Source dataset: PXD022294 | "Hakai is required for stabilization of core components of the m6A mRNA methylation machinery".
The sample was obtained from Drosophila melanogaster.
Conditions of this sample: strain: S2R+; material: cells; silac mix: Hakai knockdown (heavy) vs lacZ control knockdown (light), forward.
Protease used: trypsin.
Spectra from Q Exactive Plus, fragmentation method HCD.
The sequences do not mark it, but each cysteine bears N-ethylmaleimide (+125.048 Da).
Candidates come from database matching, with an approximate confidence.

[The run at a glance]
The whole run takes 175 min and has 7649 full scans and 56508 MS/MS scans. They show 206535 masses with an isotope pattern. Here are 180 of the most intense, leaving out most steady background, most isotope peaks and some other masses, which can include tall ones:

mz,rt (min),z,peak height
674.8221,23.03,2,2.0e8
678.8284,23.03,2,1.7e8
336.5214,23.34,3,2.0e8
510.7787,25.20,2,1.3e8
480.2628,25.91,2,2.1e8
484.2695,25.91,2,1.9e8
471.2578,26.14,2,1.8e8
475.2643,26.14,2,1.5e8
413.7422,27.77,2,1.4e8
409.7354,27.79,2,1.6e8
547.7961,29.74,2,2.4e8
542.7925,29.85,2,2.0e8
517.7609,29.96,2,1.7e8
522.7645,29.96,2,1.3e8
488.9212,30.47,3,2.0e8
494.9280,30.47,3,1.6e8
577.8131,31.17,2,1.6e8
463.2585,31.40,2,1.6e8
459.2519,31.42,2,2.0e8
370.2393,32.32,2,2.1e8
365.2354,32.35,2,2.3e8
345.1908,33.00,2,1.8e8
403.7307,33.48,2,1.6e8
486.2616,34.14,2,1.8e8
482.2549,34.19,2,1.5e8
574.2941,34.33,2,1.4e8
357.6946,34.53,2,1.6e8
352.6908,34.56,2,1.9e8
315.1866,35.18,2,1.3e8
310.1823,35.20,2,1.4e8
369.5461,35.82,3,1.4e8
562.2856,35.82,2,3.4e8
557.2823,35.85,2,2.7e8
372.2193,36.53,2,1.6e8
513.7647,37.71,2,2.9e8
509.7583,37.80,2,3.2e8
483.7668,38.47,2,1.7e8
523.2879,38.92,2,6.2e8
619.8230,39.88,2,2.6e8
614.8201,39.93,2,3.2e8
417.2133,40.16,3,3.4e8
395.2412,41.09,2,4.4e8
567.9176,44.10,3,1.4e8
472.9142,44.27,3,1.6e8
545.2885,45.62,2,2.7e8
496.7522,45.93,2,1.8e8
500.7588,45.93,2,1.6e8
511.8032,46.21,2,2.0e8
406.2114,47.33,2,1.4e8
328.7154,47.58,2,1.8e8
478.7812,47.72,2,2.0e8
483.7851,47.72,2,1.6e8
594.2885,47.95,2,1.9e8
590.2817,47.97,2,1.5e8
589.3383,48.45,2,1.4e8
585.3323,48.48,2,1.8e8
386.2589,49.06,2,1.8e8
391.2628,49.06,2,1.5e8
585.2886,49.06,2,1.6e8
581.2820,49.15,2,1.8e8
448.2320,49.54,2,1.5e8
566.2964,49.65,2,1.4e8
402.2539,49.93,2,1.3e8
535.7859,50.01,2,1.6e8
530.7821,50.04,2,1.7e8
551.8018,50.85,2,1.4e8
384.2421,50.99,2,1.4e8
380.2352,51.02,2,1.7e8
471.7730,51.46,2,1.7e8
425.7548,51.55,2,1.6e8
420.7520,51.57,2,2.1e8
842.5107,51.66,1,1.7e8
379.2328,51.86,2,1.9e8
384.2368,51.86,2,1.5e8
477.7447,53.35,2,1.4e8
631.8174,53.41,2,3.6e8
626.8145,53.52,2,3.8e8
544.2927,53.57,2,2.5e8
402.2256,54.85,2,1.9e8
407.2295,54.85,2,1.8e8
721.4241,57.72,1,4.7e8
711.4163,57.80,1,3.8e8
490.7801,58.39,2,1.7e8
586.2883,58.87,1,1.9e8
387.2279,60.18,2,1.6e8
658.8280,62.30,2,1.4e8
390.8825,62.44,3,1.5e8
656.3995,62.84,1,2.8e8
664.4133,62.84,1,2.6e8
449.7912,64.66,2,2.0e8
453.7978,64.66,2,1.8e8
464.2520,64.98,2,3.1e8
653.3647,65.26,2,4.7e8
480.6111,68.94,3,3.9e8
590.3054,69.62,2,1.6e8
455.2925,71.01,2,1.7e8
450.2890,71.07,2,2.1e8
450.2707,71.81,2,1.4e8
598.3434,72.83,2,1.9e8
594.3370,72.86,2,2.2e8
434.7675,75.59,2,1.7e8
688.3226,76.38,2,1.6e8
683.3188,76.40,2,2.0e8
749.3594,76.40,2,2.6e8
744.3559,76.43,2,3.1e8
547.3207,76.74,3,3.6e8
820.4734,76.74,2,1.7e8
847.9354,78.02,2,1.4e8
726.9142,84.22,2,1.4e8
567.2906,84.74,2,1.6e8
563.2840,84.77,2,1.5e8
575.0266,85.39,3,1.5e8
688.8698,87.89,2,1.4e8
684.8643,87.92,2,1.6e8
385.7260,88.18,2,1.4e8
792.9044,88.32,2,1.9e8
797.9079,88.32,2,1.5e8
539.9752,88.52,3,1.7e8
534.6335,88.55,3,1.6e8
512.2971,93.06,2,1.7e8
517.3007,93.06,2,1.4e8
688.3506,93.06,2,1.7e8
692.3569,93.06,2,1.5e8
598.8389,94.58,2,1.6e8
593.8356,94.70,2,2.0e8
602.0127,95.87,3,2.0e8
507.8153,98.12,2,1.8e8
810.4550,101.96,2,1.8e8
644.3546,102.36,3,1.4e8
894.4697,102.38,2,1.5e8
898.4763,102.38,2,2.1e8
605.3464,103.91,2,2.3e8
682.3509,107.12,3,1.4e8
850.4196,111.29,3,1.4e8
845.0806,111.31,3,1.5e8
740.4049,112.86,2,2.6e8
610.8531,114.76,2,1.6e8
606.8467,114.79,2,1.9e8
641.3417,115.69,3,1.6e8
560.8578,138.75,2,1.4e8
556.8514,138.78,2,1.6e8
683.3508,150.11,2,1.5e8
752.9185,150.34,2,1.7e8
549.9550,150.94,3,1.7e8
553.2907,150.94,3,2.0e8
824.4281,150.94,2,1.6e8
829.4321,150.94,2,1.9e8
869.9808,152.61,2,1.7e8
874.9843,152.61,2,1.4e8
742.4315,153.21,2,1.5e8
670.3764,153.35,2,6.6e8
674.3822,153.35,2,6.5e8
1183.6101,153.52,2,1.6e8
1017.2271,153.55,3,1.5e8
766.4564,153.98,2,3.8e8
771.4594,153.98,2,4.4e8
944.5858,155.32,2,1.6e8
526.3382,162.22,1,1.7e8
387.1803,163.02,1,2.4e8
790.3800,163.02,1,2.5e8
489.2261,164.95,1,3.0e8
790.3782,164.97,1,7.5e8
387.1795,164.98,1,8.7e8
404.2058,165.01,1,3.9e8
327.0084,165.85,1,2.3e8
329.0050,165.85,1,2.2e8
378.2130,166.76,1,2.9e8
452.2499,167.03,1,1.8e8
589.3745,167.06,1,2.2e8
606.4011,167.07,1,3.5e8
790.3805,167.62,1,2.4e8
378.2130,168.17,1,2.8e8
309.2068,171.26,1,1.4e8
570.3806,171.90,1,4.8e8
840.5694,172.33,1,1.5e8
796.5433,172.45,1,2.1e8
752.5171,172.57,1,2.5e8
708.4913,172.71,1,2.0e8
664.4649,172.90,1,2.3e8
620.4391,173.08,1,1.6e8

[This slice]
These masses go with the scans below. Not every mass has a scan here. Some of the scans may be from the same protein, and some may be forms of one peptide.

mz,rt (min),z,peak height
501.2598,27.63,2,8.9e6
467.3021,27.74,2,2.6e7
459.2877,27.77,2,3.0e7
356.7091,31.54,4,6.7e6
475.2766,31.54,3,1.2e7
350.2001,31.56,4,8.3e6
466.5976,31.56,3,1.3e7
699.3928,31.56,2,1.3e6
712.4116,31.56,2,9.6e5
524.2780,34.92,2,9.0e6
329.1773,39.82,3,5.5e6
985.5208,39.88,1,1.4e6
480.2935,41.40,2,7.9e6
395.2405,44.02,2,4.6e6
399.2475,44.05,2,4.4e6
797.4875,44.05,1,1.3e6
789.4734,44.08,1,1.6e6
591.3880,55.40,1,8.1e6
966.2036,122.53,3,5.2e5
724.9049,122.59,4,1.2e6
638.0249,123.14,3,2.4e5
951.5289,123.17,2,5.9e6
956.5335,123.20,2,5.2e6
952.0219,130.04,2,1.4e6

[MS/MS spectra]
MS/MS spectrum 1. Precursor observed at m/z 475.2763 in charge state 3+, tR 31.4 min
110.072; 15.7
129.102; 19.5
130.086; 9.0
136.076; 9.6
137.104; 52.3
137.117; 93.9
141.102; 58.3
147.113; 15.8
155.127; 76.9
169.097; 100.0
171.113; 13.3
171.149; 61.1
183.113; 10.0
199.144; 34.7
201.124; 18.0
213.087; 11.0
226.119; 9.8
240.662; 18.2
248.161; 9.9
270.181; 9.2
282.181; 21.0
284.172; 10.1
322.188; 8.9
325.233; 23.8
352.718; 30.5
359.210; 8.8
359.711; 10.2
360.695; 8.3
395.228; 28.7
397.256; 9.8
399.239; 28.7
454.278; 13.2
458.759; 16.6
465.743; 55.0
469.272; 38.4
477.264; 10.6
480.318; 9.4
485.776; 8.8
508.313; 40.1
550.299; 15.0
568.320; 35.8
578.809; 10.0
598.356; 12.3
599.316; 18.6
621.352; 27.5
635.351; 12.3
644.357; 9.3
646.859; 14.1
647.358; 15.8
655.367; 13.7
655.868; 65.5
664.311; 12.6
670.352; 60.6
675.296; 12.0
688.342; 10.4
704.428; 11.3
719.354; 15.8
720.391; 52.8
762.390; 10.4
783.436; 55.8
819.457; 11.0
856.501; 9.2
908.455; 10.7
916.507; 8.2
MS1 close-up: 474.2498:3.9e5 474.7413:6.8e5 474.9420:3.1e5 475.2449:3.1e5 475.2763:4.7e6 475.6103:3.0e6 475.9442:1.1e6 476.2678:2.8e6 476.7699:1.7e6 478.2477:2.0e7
Matched peaks:
137.12 → y1-H2O
155.13 → y1
655.87 → y11++
720.39 → b6
508.31 → b4
469.27 → prec-H2O+++
568.32 → y5
352.72 → y6++
395.23 → b3
399.24 → y10+++
325.23 → y3
201.12 → a2
458.76 → y8++
647.36 → y11-NH3++
550.30 → b9++
646.86 → y11-H2O++
454.28 → y4
635.35 → b11++
598.36 → y10++
704.43 → y6
819.46 → y7
477.26 → b8-NH3++
578.81 → b10++
480.32 → a4
856.50 → b7
485.78 → b8++
916.51 → y8
Proposed sequence: LDR(+10.01)IPDK(+8.01)NEGIK(+8.01)
Confidence: firm, 99%

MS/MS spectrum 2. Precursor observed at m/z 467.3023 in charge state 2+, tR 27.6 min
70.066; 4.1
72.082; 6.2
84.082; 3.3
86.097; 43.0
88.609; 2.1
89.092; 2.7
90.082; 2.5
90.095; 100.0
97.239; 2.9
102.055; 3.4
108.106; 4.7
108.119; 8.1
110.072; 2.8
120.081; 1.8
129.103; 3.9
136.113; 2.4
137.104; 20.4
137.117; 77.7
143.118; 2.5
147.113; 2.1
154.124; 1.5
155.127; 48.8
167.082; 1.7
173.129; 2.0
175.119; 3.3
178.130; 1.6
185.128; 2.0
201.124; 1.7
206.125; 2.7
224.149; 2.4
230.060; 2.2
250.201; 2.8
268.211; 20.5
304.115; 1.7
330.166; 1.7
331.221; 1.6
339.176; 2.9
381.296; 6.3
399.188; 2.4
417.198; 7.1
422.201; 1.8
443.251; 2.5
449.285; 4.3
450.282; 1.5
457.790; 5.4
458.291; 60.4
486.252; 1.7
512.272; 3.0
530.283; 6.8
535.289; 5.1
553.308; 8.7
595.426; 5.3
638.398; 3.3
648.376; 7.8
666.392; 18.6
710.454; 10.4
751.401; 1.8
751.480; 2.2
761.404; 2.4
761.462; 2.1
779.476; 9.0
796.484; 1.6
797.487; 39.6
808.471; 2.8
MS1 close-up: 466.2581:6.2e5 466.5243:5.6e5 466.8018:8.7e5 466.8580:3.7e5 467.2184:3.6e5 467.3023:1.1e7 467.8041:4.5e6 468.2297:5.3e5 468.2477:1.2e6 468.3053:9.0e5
Matched peaks:
137.12 → y1-H2O
155.13 → y1
86.10 → imm. L/I
797.49 → y7
268.21 → y2
666.39 → b6
710.45 → y6
779.48 → b7
553.31 → b5
648.38 → b6-H2O
417.20 → SDTI internal
381.30 → y3
595.43 → y5
638.40 → a6
339.18 → b3
250.20 → y2-H2O
443.25 → DTII internal
224.15 → b2
751.48 → a7
761.46 → b7-H2O
330.17 → DTI internal
304.12 → SDT internal
Proposed sequence: K(+8.01)SDTIIIK(+8.01)
Confidence: firm, 99%

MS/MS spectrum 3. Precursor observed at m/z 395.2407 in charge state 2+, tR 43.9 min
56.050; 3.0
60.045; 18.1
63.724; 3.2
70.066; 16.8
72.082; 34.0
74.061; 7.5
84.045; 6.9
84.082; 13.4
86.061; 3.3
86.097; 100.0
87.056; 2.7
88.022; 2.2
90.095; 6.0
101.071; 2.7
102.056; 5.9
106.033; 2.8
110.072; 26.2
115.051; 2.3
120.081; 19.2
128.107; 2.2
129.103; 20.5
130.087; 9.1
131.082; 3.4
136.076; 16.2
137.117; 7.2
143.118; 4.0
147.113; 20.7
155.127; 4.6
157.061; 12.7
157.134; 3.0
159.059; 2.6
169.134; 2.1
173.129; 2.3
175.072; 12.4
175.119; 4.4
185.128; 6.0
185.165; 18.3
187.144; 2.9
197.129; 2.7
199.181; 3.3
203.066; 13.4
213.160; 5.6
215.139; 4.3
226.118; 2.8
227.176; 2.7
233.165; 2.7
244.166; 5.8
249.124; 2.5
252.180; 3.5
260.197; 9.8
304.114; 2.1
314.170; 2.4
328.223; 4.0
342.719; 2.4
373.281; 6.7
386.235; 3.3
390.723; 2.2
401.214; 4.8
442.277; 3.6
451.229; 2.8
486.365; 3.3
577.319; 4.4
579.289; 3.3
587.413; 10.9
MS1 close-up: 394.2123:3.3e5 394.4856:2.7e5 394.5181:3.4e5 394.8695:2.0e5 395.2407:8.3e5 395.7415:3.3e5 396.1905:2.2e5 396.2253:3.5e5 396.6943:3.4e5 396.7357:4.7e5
Matched peaks:
86.10 → imm. L/I
147.11 → y1
129.10 → y1-H2O
60.05 → a1
84.08 → imm. K-NH3
203.07 → b2
175.07 → a2
587.41 → y5
260.20 → y2
130.09 → y1-NH3
74.06 → imm. T
373.28 → y3
328.22 → TII internal
386.24 → prec-H2O++
486.37 → y4
342.72 → y6-H2O++
304.11 → b3
Proposed sequence: SDTIIIK
Confidence: firm, 99%

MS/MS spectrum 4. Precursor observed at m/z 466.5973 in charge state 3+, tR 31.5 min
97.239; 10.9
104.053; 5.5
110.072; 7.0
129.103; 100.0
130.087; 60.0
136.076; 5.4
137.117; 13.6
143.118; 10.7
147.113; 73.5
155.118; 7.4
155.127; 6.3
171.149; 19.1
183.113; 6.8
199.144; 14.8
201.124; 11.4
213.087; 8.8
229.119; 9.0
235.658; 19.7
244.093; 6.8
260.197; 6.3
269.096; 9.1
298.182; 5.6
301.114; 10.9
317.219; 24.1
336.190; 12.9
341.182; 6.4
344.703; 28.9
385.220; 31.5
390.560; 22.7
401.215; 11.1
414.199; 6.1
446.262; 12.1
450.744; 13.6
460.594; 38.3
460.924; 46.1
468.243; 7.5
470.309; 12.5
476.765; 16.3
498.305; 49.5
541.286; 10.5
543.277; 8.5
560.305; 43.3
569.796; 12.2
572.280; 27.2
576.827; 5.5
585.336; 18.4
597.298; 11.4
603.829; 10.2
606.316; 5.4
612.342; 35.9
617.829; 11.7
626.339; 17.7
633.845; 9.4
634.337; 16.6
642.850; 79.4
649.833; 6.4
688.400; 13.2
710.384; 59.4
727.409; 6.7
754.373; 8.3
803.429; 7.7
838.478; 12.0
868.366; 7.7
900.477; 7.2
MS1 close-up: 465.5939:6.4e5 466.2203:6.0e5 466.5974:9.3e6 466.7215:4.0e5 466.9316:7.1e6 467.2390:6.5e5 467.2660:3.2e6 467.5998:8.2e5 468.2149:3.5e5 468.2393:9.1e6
Compared with scan 1, this peptide measures about 26.04 Da lighter. Shifted by that mass, divided by the ion's charge: that scan's y10++ to 585.34, y10+++ to 390.56, y11++ to 642.85.
Matched peaks:
129.10 → y1-H2O
642.85 → y11++
147.11 → y1
130.09 → y1-NH3
710.38 → b6
498.31 → b4
460.92 → prec-NH3+++
560.31 → y5
460.59 → prec-H2O+++
385.22 → b3
344.70 → y6++
317.22 → y3
390.56 → y10+++
585.34 → y10++
626.34 → b11++
634.34 → y11-NH3++
476.77 → b8++
450.74 → y8++
688.40 → y6
336.19 → y6-NH3++
470.31 → a4
569.80 → b10++
446.26 → y4
838.48 → b7
617.83 → b11-NH3++
201.12 → a2
301.11 → NEG internal
541.29 → b9++
633.85 → y11-H2O++
229.12 → b2
213.09 → PD internal
543.28 → y5-NH3
803.43 → y7
900.48 → y8
244.09 → NE internal
341.18 → PDK internal
260.20 → y2
414.20 → NEGI internal
298.18 → b5++
576.83 → y10-NH3++
Proposed sequence: LDRIPDKNEGIK
Confidence: firm, 99%

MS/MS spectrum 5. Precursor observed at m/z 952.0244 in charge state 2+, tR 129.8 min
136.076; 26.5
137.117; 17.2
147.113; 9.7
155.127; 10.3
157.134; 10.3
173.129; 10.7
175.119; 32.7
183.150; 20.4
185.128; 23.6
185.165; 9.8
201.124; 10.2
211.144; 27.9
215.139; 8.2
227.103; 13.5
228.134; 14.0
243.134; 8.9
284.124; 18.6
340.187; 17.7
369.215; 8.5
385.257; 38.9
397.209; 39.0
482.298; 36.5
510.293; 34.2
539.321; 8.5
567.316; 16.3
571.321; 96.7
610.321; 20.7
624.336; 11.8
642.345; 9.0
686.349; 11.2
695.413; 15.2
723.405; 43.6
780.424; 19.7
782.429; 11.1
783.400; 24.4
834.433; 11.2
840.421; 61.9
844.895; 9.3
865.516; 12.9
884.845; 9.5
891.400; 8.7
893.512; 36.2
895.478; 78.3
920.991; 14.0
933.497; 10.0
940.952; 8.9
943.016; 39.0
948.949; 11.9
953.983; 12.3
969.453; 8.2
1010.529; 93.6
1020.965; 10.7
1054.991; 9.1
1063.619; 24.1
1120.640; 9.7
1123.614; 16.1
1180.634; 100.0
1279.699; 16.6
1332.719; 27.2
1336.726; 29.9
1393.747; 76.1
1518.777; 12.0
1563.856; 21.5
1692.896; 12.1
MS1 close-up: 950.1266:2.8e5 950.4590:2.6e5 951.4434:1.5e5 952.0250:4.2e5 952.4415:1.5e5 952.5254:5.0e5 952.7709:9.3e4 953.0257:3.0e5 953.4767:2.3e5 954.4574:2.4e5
Matched peaks:
1180.63 → y12
571.32 → y5
1010.53 → y10
895.48 → y19++
1393.75 → y15
840.42 → y8
723.41 → b8
397.21 → b4
943.02 → prec-H2O++
385.26 → y3
482.30 → a5
893.51 → b10
510.29 → b5
175.12 → y1
1336.73 → y14
211.14 → b2
1332.72 → b15
783.40 → y7
1063.62 → b12
1563.86 → y17
183.15 → a2
780.42 → b9
284.12 → PEG internal
340.19 → b3
1279.70 → y13
567.32 → b6
1123.61 → y11
695.41 → a8
228.13 → GLG internal
227.10 → PE internal
865.52 → a10
1692.90 → y18
1518.78 → b17
624.34 → b7
686.35 → y6
782.43 → y17++
1120.64 → b13
369.22 → a4
539.32 → a6
Proposed sequence: LPEGLGGVGIGLGPN(+0.98)GEPLR
Confidence: firm, 99%

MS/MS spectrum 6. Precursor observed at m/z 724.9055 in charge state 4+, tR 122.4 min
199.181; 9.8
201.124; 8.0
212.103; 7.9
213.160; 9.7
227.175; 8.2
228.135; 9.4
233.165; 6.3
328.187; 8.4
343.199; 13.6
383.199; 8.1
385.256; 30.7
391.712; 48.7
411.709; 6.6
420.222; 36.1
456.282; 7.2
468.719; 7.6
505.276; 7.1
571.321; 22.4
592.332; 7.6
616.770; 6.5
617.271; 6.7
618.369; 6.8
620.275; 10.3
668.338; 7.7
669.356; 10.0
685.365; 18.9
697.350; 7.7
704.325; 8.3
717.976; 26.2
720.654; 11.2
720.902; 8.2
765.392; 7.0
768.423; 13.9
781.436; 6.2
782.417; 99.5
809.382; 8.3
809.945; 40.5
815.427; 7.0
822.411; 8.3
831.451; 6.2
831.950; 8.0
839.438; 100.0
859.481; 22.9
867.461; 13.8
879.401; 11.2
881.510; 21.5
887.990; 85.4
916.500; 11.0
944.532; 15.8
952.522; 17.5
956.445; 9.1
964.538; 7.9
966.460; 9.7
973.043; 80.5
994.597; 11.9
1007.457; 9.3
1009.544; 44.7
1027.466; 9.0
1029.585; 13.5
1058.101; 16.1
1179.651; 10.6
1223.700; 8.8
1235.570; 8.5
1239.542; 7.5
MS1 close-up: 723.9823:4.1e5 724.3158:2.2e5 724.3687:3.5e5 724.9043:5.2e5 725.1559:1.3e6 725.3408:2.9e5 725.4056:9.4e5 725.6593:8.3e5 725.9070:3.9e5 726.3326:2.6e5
Matched peaks:
839.44 → y8
782.42 → y7
887.99 → b18++
973.04 → b20++
391.71 → y7++
1009.54 → y10
809.95 → b16++
420.22 → y8++
385.26 → y3
859.48 → b17++
571.32 → y5
685.37 → y6
952.52 → y9
1058.10 → b22++
944.53 → b19++
867.46 → b8
1029.59 → b21++
720.65 → prec-NH3++++
1179.65 → y12
669.36 → a6
228.14 → GLG internal
822.41 → y8-NH3
720.90 → prec-NH3++++ M+1
383.20 → y7-NH3++
964.54 → b20-NH3++
212.10 → PN internal
697.35 → b6
668.34 → y6-NH3
592.33 → b18+++
505.28 → y10++
765.39 → y7-NH3
411.71 → y8-NH3++
781.44 → b15++
Proposed sequence: IPDKNEGIKLPEGLGGVGIGLGPNGEPLR
Confidence: good, 90%

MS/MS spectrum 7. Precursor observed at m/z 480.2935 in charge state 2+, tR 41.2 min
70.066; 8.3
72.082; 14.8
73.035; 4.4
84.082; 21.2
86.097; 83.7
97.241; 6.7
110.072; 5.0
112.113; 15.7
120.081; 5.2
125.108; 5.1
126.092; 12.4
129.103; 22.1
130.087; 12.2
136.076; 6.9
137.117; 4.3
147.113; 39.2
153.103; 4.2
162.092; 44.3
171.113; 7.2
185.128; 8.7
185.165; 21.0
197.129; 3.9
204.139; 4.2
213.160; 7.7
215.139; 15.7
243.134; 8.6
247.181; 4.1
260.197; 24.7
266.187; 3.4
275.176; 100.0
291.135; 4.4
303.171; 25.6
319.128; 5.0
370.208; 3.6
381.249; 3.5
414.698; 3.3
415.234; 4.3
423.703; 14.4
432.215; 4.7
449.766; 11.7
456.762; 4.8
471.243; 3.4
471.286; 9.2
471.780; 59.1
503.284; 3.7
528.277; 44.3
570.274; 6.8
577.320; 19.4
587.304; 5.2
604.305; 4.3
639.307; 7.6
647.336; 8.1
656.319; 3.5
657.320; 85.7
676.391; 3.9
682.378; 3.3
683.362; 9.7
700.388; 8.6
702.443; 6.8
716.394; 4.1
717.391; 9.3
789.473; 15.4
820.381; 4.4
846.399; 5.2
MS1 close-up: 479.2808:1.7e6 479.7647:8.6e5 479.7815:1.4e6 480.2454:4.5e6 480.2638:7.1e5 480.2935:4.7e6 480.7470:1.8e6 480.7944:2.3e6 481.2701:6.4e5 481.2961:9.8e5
Matched peaks:
86.10 → imm. L/I
471.78 → prec-NH3++
147.11 → y1
260.20 → y2
129.10 → y1-H2O
84.08 → imm. K-NH3
789.47 → y7
130.09 → y1-NH3
683.36 → b6-NH3
471.29 → prec-H2O++
700.39 → b6
171.11 → b1
570.27 → b5-NH3
702.44 → y6
587.30 → b5
682.38 → b6-H2O
Proposed sequence: (+42.01)-KSDTIIIK
Confidence: good, 90%

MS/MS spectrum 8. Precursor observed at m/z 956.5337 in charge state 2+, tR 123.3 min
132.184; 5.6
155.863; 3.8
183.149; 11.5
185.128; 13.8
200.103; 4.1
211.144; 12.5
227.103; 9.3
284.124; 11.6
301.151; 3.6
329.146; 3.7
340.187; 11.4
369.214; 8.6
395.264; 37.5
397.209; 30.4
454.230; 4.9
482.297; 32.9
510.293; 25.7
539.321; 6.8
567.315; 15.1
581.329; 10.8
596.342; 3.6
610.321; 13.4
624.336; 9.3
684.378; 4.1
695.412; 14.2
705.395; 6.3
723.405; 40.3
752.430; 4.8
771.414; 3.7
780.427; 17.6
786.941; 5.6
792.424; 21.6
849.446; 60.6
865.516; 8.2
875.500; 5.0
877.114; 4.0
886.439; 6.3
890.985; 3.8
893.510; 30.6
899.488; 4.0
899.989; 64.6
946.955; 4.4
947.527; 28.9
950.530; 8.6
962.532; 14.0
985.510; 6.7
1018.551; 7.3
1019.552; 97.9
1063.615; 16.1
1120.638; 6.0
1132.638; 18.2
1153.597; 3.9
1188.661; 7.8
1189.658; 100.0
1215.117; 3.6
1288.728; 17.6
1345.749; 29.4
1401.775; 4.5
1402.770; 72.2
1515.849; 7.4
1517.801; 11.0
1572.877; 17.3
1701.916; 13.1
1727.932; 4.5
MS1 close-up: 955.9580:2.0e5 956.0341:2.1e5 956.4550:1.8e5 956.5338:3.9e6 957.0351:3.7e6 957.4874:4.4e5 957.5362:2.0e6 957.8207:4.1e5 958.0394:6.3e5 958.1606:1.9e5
Against scan 5, the neutral mass is about 9.02 Da heavier. Recurring here: that scan's b5, b6, b7, b8, b9, b10, b12 and b13. Moved by the same mass: scan 5's y7 to 792.42, y8 to 849.45, y10 to 1019.55, y11 to 1132.64, y12 to 1189.66.
Matched peaks:
1189.66 → y12
1019.55 → y10
1402.77 → y15
899.99 → y19++
849.45 → y8
723.41 → b8
395.26 → y3
482.30 → a5
893.51 → b10
397.21 → b4
1345.75 → y14
947.53 → prec-H2O++
510.29 → b5
792.42 → y7
1132.64 → y11
1288.73 → y13
780.43 → b9
1572.88 → y17
1063.62 → b12
567.32 → b6
695.41 → a8
962.53 → y9
185.13 → y1
1701.92 → y18
211.14 → b2
284.12 → PEG internal
183.15 → a2
340.19 → b3
1517.80 → b17
581.33 → y5
624.34 → b7
227.10 → PE internal
369.21 → a4
950.53 → b11
865.52 → a10
1515.85 → y16
539.32 → a6
705.40 → b8-H2O
1120.64 → b13
786.94 → y17++
875.50 → b10-H2O
454.23 → PEGLG internal
752.43 → a9
1727.93 → b19
890.99 → y19-H2O++
596.34 → a7
Proposed sequence: LPEGLGGVGIGLGPNGEPLR(+10.01)
Confidence: firm, 99%

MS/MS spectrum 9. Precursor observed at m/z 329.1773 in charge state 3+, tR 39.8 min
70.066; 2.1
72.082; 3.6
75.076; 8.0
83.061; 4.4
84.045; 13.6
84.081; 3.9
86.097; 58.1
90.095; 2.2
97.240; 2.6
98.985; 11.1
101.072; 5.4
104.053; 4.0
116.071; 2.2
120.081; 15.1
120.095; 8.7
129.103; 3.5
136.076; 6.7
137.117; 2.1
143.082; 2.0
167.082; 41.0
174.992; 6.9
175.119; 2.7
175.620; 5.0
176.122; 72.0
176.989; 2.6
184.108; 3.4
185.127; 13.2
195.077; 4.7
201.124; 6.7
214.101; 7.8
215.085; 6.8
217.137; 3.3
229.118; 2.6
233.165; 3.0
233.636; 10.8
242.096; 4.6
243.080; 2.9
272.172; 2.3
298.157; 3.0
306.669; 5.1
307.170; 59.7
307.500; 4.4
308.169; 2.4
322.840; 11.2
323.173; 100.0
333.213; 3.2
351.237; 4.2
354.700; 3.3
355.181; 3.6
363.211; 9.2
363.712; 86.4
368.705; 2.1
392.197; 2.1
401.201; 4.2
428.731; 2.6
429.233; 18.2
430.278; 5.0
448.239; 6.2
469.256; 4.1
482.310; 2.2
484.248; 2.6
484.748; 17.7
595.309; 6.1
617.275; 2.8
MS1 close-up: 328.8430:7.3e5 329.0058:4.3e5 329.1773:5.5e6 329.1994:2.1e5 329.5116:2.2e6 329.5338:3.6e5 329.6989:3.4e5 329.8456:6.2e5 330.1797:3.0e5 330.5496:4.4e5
Matched peaks:
323.17 → prec-H2O+++
363.71 → y5++
176.12 → y2++
307.17 → y4++
86.10 → imm. L/I
429.23 → y6++
120.08 → imm. F
84.05 → imm. Q-NH3
185.13 → y1
233.64 → y3++
101.07 → a1
242.10 → b2-H2O
351.24 → y2
401.20 → b6++
104.05 → imm. M
355.18 → b3-H2O
243.08 → b2-NH3
617.28 → b5-H2O
392.20 → b6-H2O++
Proposed sequence: QMLFDR(+10.01)R(+10.01)
Confidence: firm, 99%

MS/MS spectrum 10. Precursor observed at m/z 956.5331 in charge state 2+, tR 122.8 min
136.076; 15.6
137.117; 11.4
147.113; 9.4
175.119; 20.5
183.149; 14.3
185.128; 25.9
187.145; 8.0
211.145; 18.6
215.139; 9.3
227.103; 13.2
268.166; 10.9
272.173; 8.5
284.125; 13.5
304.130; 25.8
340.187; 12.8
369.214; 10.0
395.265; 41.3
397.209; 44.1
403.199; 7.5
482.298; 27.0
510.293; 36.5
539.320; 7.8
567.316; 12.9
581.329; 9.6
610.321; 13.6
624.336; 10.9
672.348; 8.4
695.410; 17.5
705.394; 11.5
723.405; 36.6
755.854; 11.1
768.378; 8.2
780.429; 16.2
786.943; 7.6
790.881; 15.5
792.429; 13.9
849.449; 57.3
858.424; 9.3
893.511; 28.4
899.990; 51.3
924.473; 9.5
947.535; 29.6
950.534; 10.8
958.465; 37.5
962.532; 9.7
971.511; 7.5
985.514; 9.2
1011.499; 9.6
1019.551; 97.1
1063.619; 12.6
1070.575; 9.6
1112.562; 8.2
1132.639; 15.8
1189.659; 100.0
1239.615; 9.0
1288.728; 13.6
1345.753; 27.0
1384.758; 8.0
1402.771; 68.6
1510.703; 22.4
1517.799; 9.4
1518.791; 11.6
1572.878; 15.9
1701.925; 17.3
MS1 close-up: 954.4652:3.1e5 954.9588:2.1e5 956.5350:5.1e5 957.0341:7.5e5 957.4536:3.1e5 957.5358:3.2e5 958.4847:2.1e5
The same precursor as scan 8 and at about the same time. Recurring here: that scan's y12, y13, y14, y15, y17, y17++, y18 and y19++.
Matched peaks:
1189.66 → y12
1019.55 → y10
1402.77 → y15
849.45 → y8
899.99 → y19++
397.21 → b4
395.27 → y3
723.41 → b8
510.29 → b5
947.54 → prec-H2O++
893.51 → b10
482.30 → a5
1345.75 → y14
185.13 → y1
211.15 → b2
695.41 → a8
1701.93 → y18
780.43 → b9
1572.88 → y17
1132.64 → y11
183.15 → a2
792.43 → y7
1288.73 → y13
284.13 → PEG internal
227.10 → PE internal
567.32 → b6
340.19 → b3
1063.62 → b12
1518.79 → b17 M+1
705.39 → b8-H2O
268.17 → LGP internal
624.34 → b7
950.53 → b11
369.21 → a4
962.53 → y9
581.33 → y5
1517.80 → b17
1384.76 → y15-H2O
539.32 → a6
786.94 → y17++
Proposed sequence: LPEGLGGVGIGLGPNGEPLR(+10.01)
Confidence: firm, 99%

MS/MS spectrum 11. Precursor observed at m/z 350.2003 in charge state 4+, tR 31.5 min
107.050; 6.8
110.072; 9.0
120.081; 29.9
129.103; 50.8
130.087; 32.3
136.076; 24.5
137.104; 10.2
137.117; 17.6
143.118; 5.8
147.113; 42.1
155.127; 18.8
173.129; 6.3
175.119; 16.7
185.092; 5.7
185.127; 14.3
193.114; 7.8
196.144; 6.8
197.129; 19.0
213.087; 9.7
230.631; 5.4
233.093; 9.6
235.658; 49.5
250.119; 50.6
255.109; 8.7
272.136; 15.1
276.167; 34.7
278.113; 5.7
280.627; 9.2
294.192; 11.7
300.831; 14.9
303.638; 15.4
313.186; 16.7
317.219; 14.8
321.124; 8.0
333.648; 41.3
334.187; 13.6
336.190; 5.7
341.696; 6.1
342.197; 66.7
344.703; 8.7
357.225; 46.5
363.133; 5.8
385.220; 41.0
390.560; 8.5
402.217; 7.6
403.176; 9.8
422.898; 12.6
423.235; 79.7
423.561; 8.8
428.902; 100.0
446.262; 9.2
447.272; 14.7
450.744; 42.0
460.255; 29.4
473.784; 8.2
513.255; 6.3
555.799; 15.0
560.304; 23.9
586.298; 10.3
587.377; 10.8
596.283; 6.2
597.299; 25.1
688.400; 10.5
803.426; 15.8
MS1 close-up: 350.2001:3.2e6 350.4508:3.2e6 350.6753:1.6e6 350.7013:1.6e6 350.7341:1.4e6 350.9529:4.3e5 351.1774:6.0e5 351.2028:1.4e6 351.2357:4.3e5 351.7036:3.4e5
Same neutral mass as scan 4, at another charge and at about the same time. Recurring here: that scan's y3, y4, y5, y6, y6++, y7, y8++ and y10+++.
Matched peaks:
428.90 → y11+++
129.10 → y1-H2O
357.23 → a3
147.11 → y1
450.74 → y8++
385.22 → b3
130.09 → y1-NH3
560.30 → y5
803.43 → y7
300.83 → y8+++
317.22 → y3
688.40 → y6
446.26 → y4
344.70 → y6++
390.56 → y10+++
193.11 → b3++
402.22 → y7++
336.19 → y6-NH3++
Proposed sequence: LDRIPDKNEGIK
Confidence: firm, 99%

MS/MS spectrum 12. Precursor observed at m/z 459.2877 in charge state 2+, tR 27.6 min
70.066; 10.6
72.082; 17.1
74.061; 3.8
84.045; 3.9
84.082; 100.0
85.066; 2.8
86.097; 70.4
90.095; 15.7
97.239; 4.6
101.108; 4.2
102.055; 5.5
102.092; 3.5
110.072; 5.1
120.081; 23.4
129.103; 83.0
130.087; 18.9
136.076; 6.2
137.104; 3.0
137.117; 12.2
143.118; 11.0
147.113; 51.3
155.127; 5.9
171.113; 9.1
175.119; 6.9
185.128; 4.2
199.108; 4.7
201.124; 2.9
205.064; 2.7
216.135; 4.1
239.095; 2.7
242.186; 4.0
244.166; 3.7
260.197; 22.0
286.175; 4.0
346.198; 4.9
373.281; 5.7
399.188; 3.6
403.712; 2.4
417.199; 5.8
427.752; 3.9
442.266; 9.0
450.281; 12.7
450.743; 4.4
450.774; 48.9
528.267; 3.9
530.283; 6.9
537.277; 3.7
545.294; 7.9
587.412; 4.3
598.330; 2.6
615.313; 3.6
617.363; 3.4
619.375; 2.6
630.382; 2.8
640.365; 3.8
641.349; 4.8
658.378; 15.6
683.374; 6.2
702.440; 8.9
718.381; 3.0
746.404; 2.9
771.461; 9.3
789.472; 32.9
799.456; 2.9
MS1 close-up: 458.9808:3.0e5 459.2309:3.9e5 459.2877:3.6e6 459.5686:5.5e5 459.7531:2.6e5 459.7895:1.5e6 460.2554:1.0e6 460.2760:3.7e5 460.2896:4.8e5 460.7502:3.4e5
Relative to scan 7, this peptide measures about 42.01 Da lighter. Shared peaks include scan 7's y1, y2, y6 and y7. Shifted by that mass: that scan's b5 to 545.29, b6 to 658.38.
Matched peaks:
84.08 → imm. K-NH3
129.10 → y1-H2O
86.10 → imm. L/I
147.11 → y1
450.77 → prec-NH3++
789.47 → y7
260.20 → y2
130.09 → y1-NH3
658.38 → b6
450.28 → prec-H2O++
771.46 → b7
702.44 → y6
545.29 → b5
417.20 → SDTI internal
373.28 → y3
641.35 → b6-NH3
199.11 → b2-NH3
587.41 → y5
101.11 → a1
216.14 → b2
242.19 → y2-H2O
528.27 → b5-NH3
640.37 → b6-H2O
74.06 → imm. T
630.38 → a6
Proposed sequence: KSDTIIIK
Confidence: firm, 99%

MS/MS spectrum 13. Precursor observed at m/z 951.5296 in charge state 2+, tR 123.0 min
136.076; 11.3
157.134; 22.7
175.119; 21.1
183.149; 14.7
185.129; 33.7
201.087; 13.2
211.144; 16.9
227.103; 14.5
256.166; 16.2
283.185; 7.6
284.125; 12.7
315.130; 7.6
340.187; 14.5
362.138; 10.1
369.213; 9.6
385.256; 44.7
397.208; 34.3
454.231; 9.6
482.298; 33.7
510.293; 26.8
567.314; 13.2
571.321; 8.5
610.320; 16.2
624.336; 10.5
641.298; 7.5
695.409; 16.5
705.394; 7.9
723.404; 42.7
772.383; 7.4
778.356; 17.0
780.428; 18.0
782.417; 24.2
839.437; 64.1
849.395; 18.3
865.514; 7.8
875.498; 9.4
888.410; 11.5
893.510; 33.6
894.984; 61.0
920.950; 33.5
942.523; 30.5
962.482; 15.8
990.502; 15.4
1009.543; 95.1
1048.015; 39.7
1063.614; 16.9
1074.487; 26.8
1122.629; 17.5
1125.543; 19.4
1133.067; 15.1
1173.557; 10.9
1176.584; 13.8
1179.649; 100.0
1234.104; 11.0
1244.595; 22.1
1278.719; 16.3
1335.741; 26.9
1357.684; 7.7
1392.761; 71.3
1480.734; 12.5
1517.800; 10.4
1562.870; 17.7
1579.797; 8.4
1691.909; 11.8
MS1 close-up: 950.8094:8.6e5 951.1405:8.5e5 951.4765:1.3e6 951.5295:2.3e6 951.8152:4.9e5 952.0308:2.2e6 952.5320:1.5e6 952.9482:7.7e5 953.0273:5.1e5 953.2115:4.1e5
Relative to scan 5, the neutral mass is about 0.99 Da lighter. The peaks in common include that scan's b7, b8, b9, b10, b12, y1, y3 and y5. Moved by the same mass: scan 5's b17 to 1517.80, y7 to 782.42, y8 to 839.44, y10 to 1009.54, y11 to 1122.63.
Matched peaks:
1179.65 → y12
1009.54 → y10
1392.76 → y15
839.44 → y8
894.98 → y19++
385.26 → y3
723.40 → b8
397.21 → b4
482.30 → a5
893.51 → b10
942.52 → prec-H2O++
1335.74 → y14
510.29 → b5
782.42 → y7
175.12 → y1
780.43 → b9
1562.87 → y17
1122.63 → y11
1063.61 → b12
211.14 → b2
695.41 → a8
1278.72 → y13
183.15 → a2
227.10 → PE internal
340.19 → b3
567.31 → b6
284.13 → PEG internal
1691.91 → y18
624.34 → b7
1517.80 → b17
454.23 → PEGLG internal
369.21 → a4
875.50 → b10-H2O
571.32 → y5
705.39 → b8-H2O
865.51 → a10
Proposed sequence: LPEGLGGVGIGLGPNGEPLR
Confidence: firm, 99%

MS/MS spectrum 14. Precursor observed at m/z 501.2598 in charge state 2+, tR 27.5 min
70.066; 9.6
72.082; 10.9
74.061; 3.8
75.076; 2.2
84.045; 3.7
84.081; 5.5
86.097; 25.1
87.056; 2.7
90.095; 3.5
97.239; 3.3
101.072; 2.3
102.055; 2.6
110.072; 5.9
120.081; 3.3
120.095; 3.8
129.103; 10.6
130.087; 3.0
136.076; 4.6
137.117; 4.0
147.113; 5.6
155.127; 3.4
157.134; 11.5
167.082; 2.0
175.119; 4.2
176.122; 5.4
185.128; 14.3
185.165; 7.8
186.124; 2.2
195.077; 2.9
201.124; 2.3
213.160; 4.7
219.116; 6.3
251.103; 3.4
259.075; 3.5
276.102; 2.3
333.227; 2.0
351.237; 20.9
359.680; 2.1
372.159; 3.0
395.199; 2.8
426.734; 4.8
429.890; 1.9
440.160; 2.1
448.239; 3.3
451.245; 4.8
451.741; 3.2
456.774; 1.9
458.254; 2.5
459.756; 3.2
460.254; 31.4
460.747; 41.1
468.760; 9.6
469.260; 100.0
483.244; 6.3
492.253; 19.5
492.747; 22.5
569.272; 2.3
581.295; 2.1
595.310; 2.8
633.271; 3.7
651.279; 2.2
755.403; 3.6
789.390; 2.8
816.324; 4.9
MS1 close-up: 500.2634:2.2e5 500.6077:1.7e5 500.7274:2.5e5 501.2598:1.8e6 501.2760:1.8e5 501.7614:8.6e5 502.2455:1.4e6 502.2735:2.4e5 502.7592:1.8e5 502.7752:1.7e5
Matched peaks: none
Proposed sequence: unknown

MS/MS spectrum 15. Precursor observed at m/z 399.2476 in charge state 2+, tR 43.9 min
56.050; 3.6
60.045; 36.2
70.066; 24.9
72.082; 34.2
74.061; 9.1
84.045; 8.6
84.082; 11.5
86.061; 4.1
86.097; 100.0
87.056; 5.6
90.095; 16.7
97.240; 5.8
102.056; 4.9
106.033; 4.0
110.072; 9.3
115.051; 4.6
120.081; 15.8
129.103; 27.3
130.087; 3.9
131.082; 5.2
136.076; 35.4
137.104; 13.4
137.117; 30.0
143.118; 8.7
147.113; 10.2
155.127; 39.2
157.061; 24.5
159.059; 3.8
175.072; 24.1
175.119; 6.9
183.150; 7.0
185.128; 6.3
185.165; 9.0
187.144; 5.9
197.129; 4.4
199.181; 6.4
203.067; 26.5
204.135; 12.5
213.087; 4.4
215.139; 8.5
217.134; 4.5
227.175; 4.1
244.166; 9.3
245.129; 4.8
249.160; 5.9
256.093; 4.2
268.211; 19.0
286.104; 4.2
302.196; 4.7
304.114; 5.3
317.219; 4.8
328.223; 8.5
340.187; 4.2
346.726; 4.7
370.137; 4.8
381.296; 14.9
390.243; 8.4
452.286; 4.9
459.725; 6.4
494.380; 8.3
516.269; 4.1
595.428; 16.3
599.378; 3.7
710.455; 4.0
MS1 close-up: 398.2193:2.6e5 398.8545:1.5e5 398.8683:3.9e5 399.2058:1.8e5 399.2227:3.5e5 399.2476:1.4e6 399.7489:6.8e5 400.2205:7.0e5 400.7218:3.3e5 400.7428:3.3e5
Compared with scan 3, this peptide measures about 8.01 Da heavier. The peaks in common include scan 3's b2 and b3. Moved by the same mass: scan 3's y1 to 155.13, y2 to 268.21, y3 to 381.30, y4 to 494.38, y5 to 595.43.
Matched peaks:
86.10 → imm. L/I
155.13 → y1
60.05 → a1
137.12 → y1-H2O
203.07 → b2
175.07 → a2
268.21 → y2
595.43 → y5
381.30 → y3
74.06 → imm. T
328.22 → TII internal
390.24 → prec-H2O++
494.38 → y4
304.11 → b3
346.73 → y6-H2O++
286.10 → b3-H2O
710.46 → y6
Proposed sequence: SDTIIIK(+8.01)
Confidence: firm, 99%

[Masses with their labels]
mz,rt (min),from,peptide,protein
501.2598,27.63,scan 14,not assigned,-
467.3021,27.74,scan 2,K(+8.01)SDTIIIK(+8.01),rump
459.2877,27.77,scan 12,KSDTIIIK,rump
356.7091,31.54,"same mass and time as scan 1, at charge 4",LDR(+10.01)IPDK(+8.01)NEGIK(+8.01),rump
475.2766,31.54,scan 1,LDR(+10.01)IPDK(+8.01)NEGIK(+8.01),rump
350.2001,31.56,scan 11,LDRIPDKNEGIK,rump
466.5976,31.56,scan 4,LDRIPDKNEGIK,rump
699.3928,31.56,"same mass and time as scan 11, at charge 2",LDRIPDKNEGIK,rump
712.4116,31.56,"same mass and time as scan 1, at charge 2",LDR(+10.01)IPDK(+8.01)NEGIK(+8.01),rump
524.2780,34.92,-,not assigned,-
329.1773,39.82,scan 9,QMLFDR(+10.01)R(+10.01),rump
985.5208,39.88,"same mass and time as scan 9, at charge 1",QMLFDR(+10.01)R(+10.01),rump
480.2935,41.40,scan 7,(+42.01)-KSDTIIIK,rump
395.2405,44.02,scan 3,SDTIIIK,rump
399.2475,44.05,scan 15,SDTIIIK(+8.01),rump
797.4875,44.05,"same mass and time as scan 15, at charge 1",SDTIIIK(+8.01),rump
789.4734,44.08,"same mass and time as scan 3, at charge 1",SDTIIIK,rump
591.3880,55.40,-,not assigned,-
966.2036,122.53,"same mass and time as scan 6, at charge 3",IPDKNEGIKLPEGLGGVGIGLGPNGEPLR,rump
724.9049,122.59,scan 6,IPDKNEGIKLPEGLGGVGIGLGPNGEPLR,rump
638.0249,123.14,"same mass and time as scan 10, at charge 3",LPEGLGGVGIGLGPNGEPLR(+10.01),rump
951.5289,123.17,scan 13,LPEGLGGVGIGLGPNGEPLR,rump
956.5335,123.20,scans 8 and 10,LPEGLGGVGIGLGPNGEPLR(+10.01),rump
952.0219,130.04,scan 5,LPEGLGGVGIGLGPN(+0.98)GEPLR,rump

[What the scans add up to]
- Scans 1, 2, 3, 4, 5, 6, 7, 8, 9, 10, 11, 12, 13 and 15: 6 peptides of FI21236p1 (rump, Q9VHC7). These scans cover residues 295-301, 306-337 and 561-568 of its 632 residues.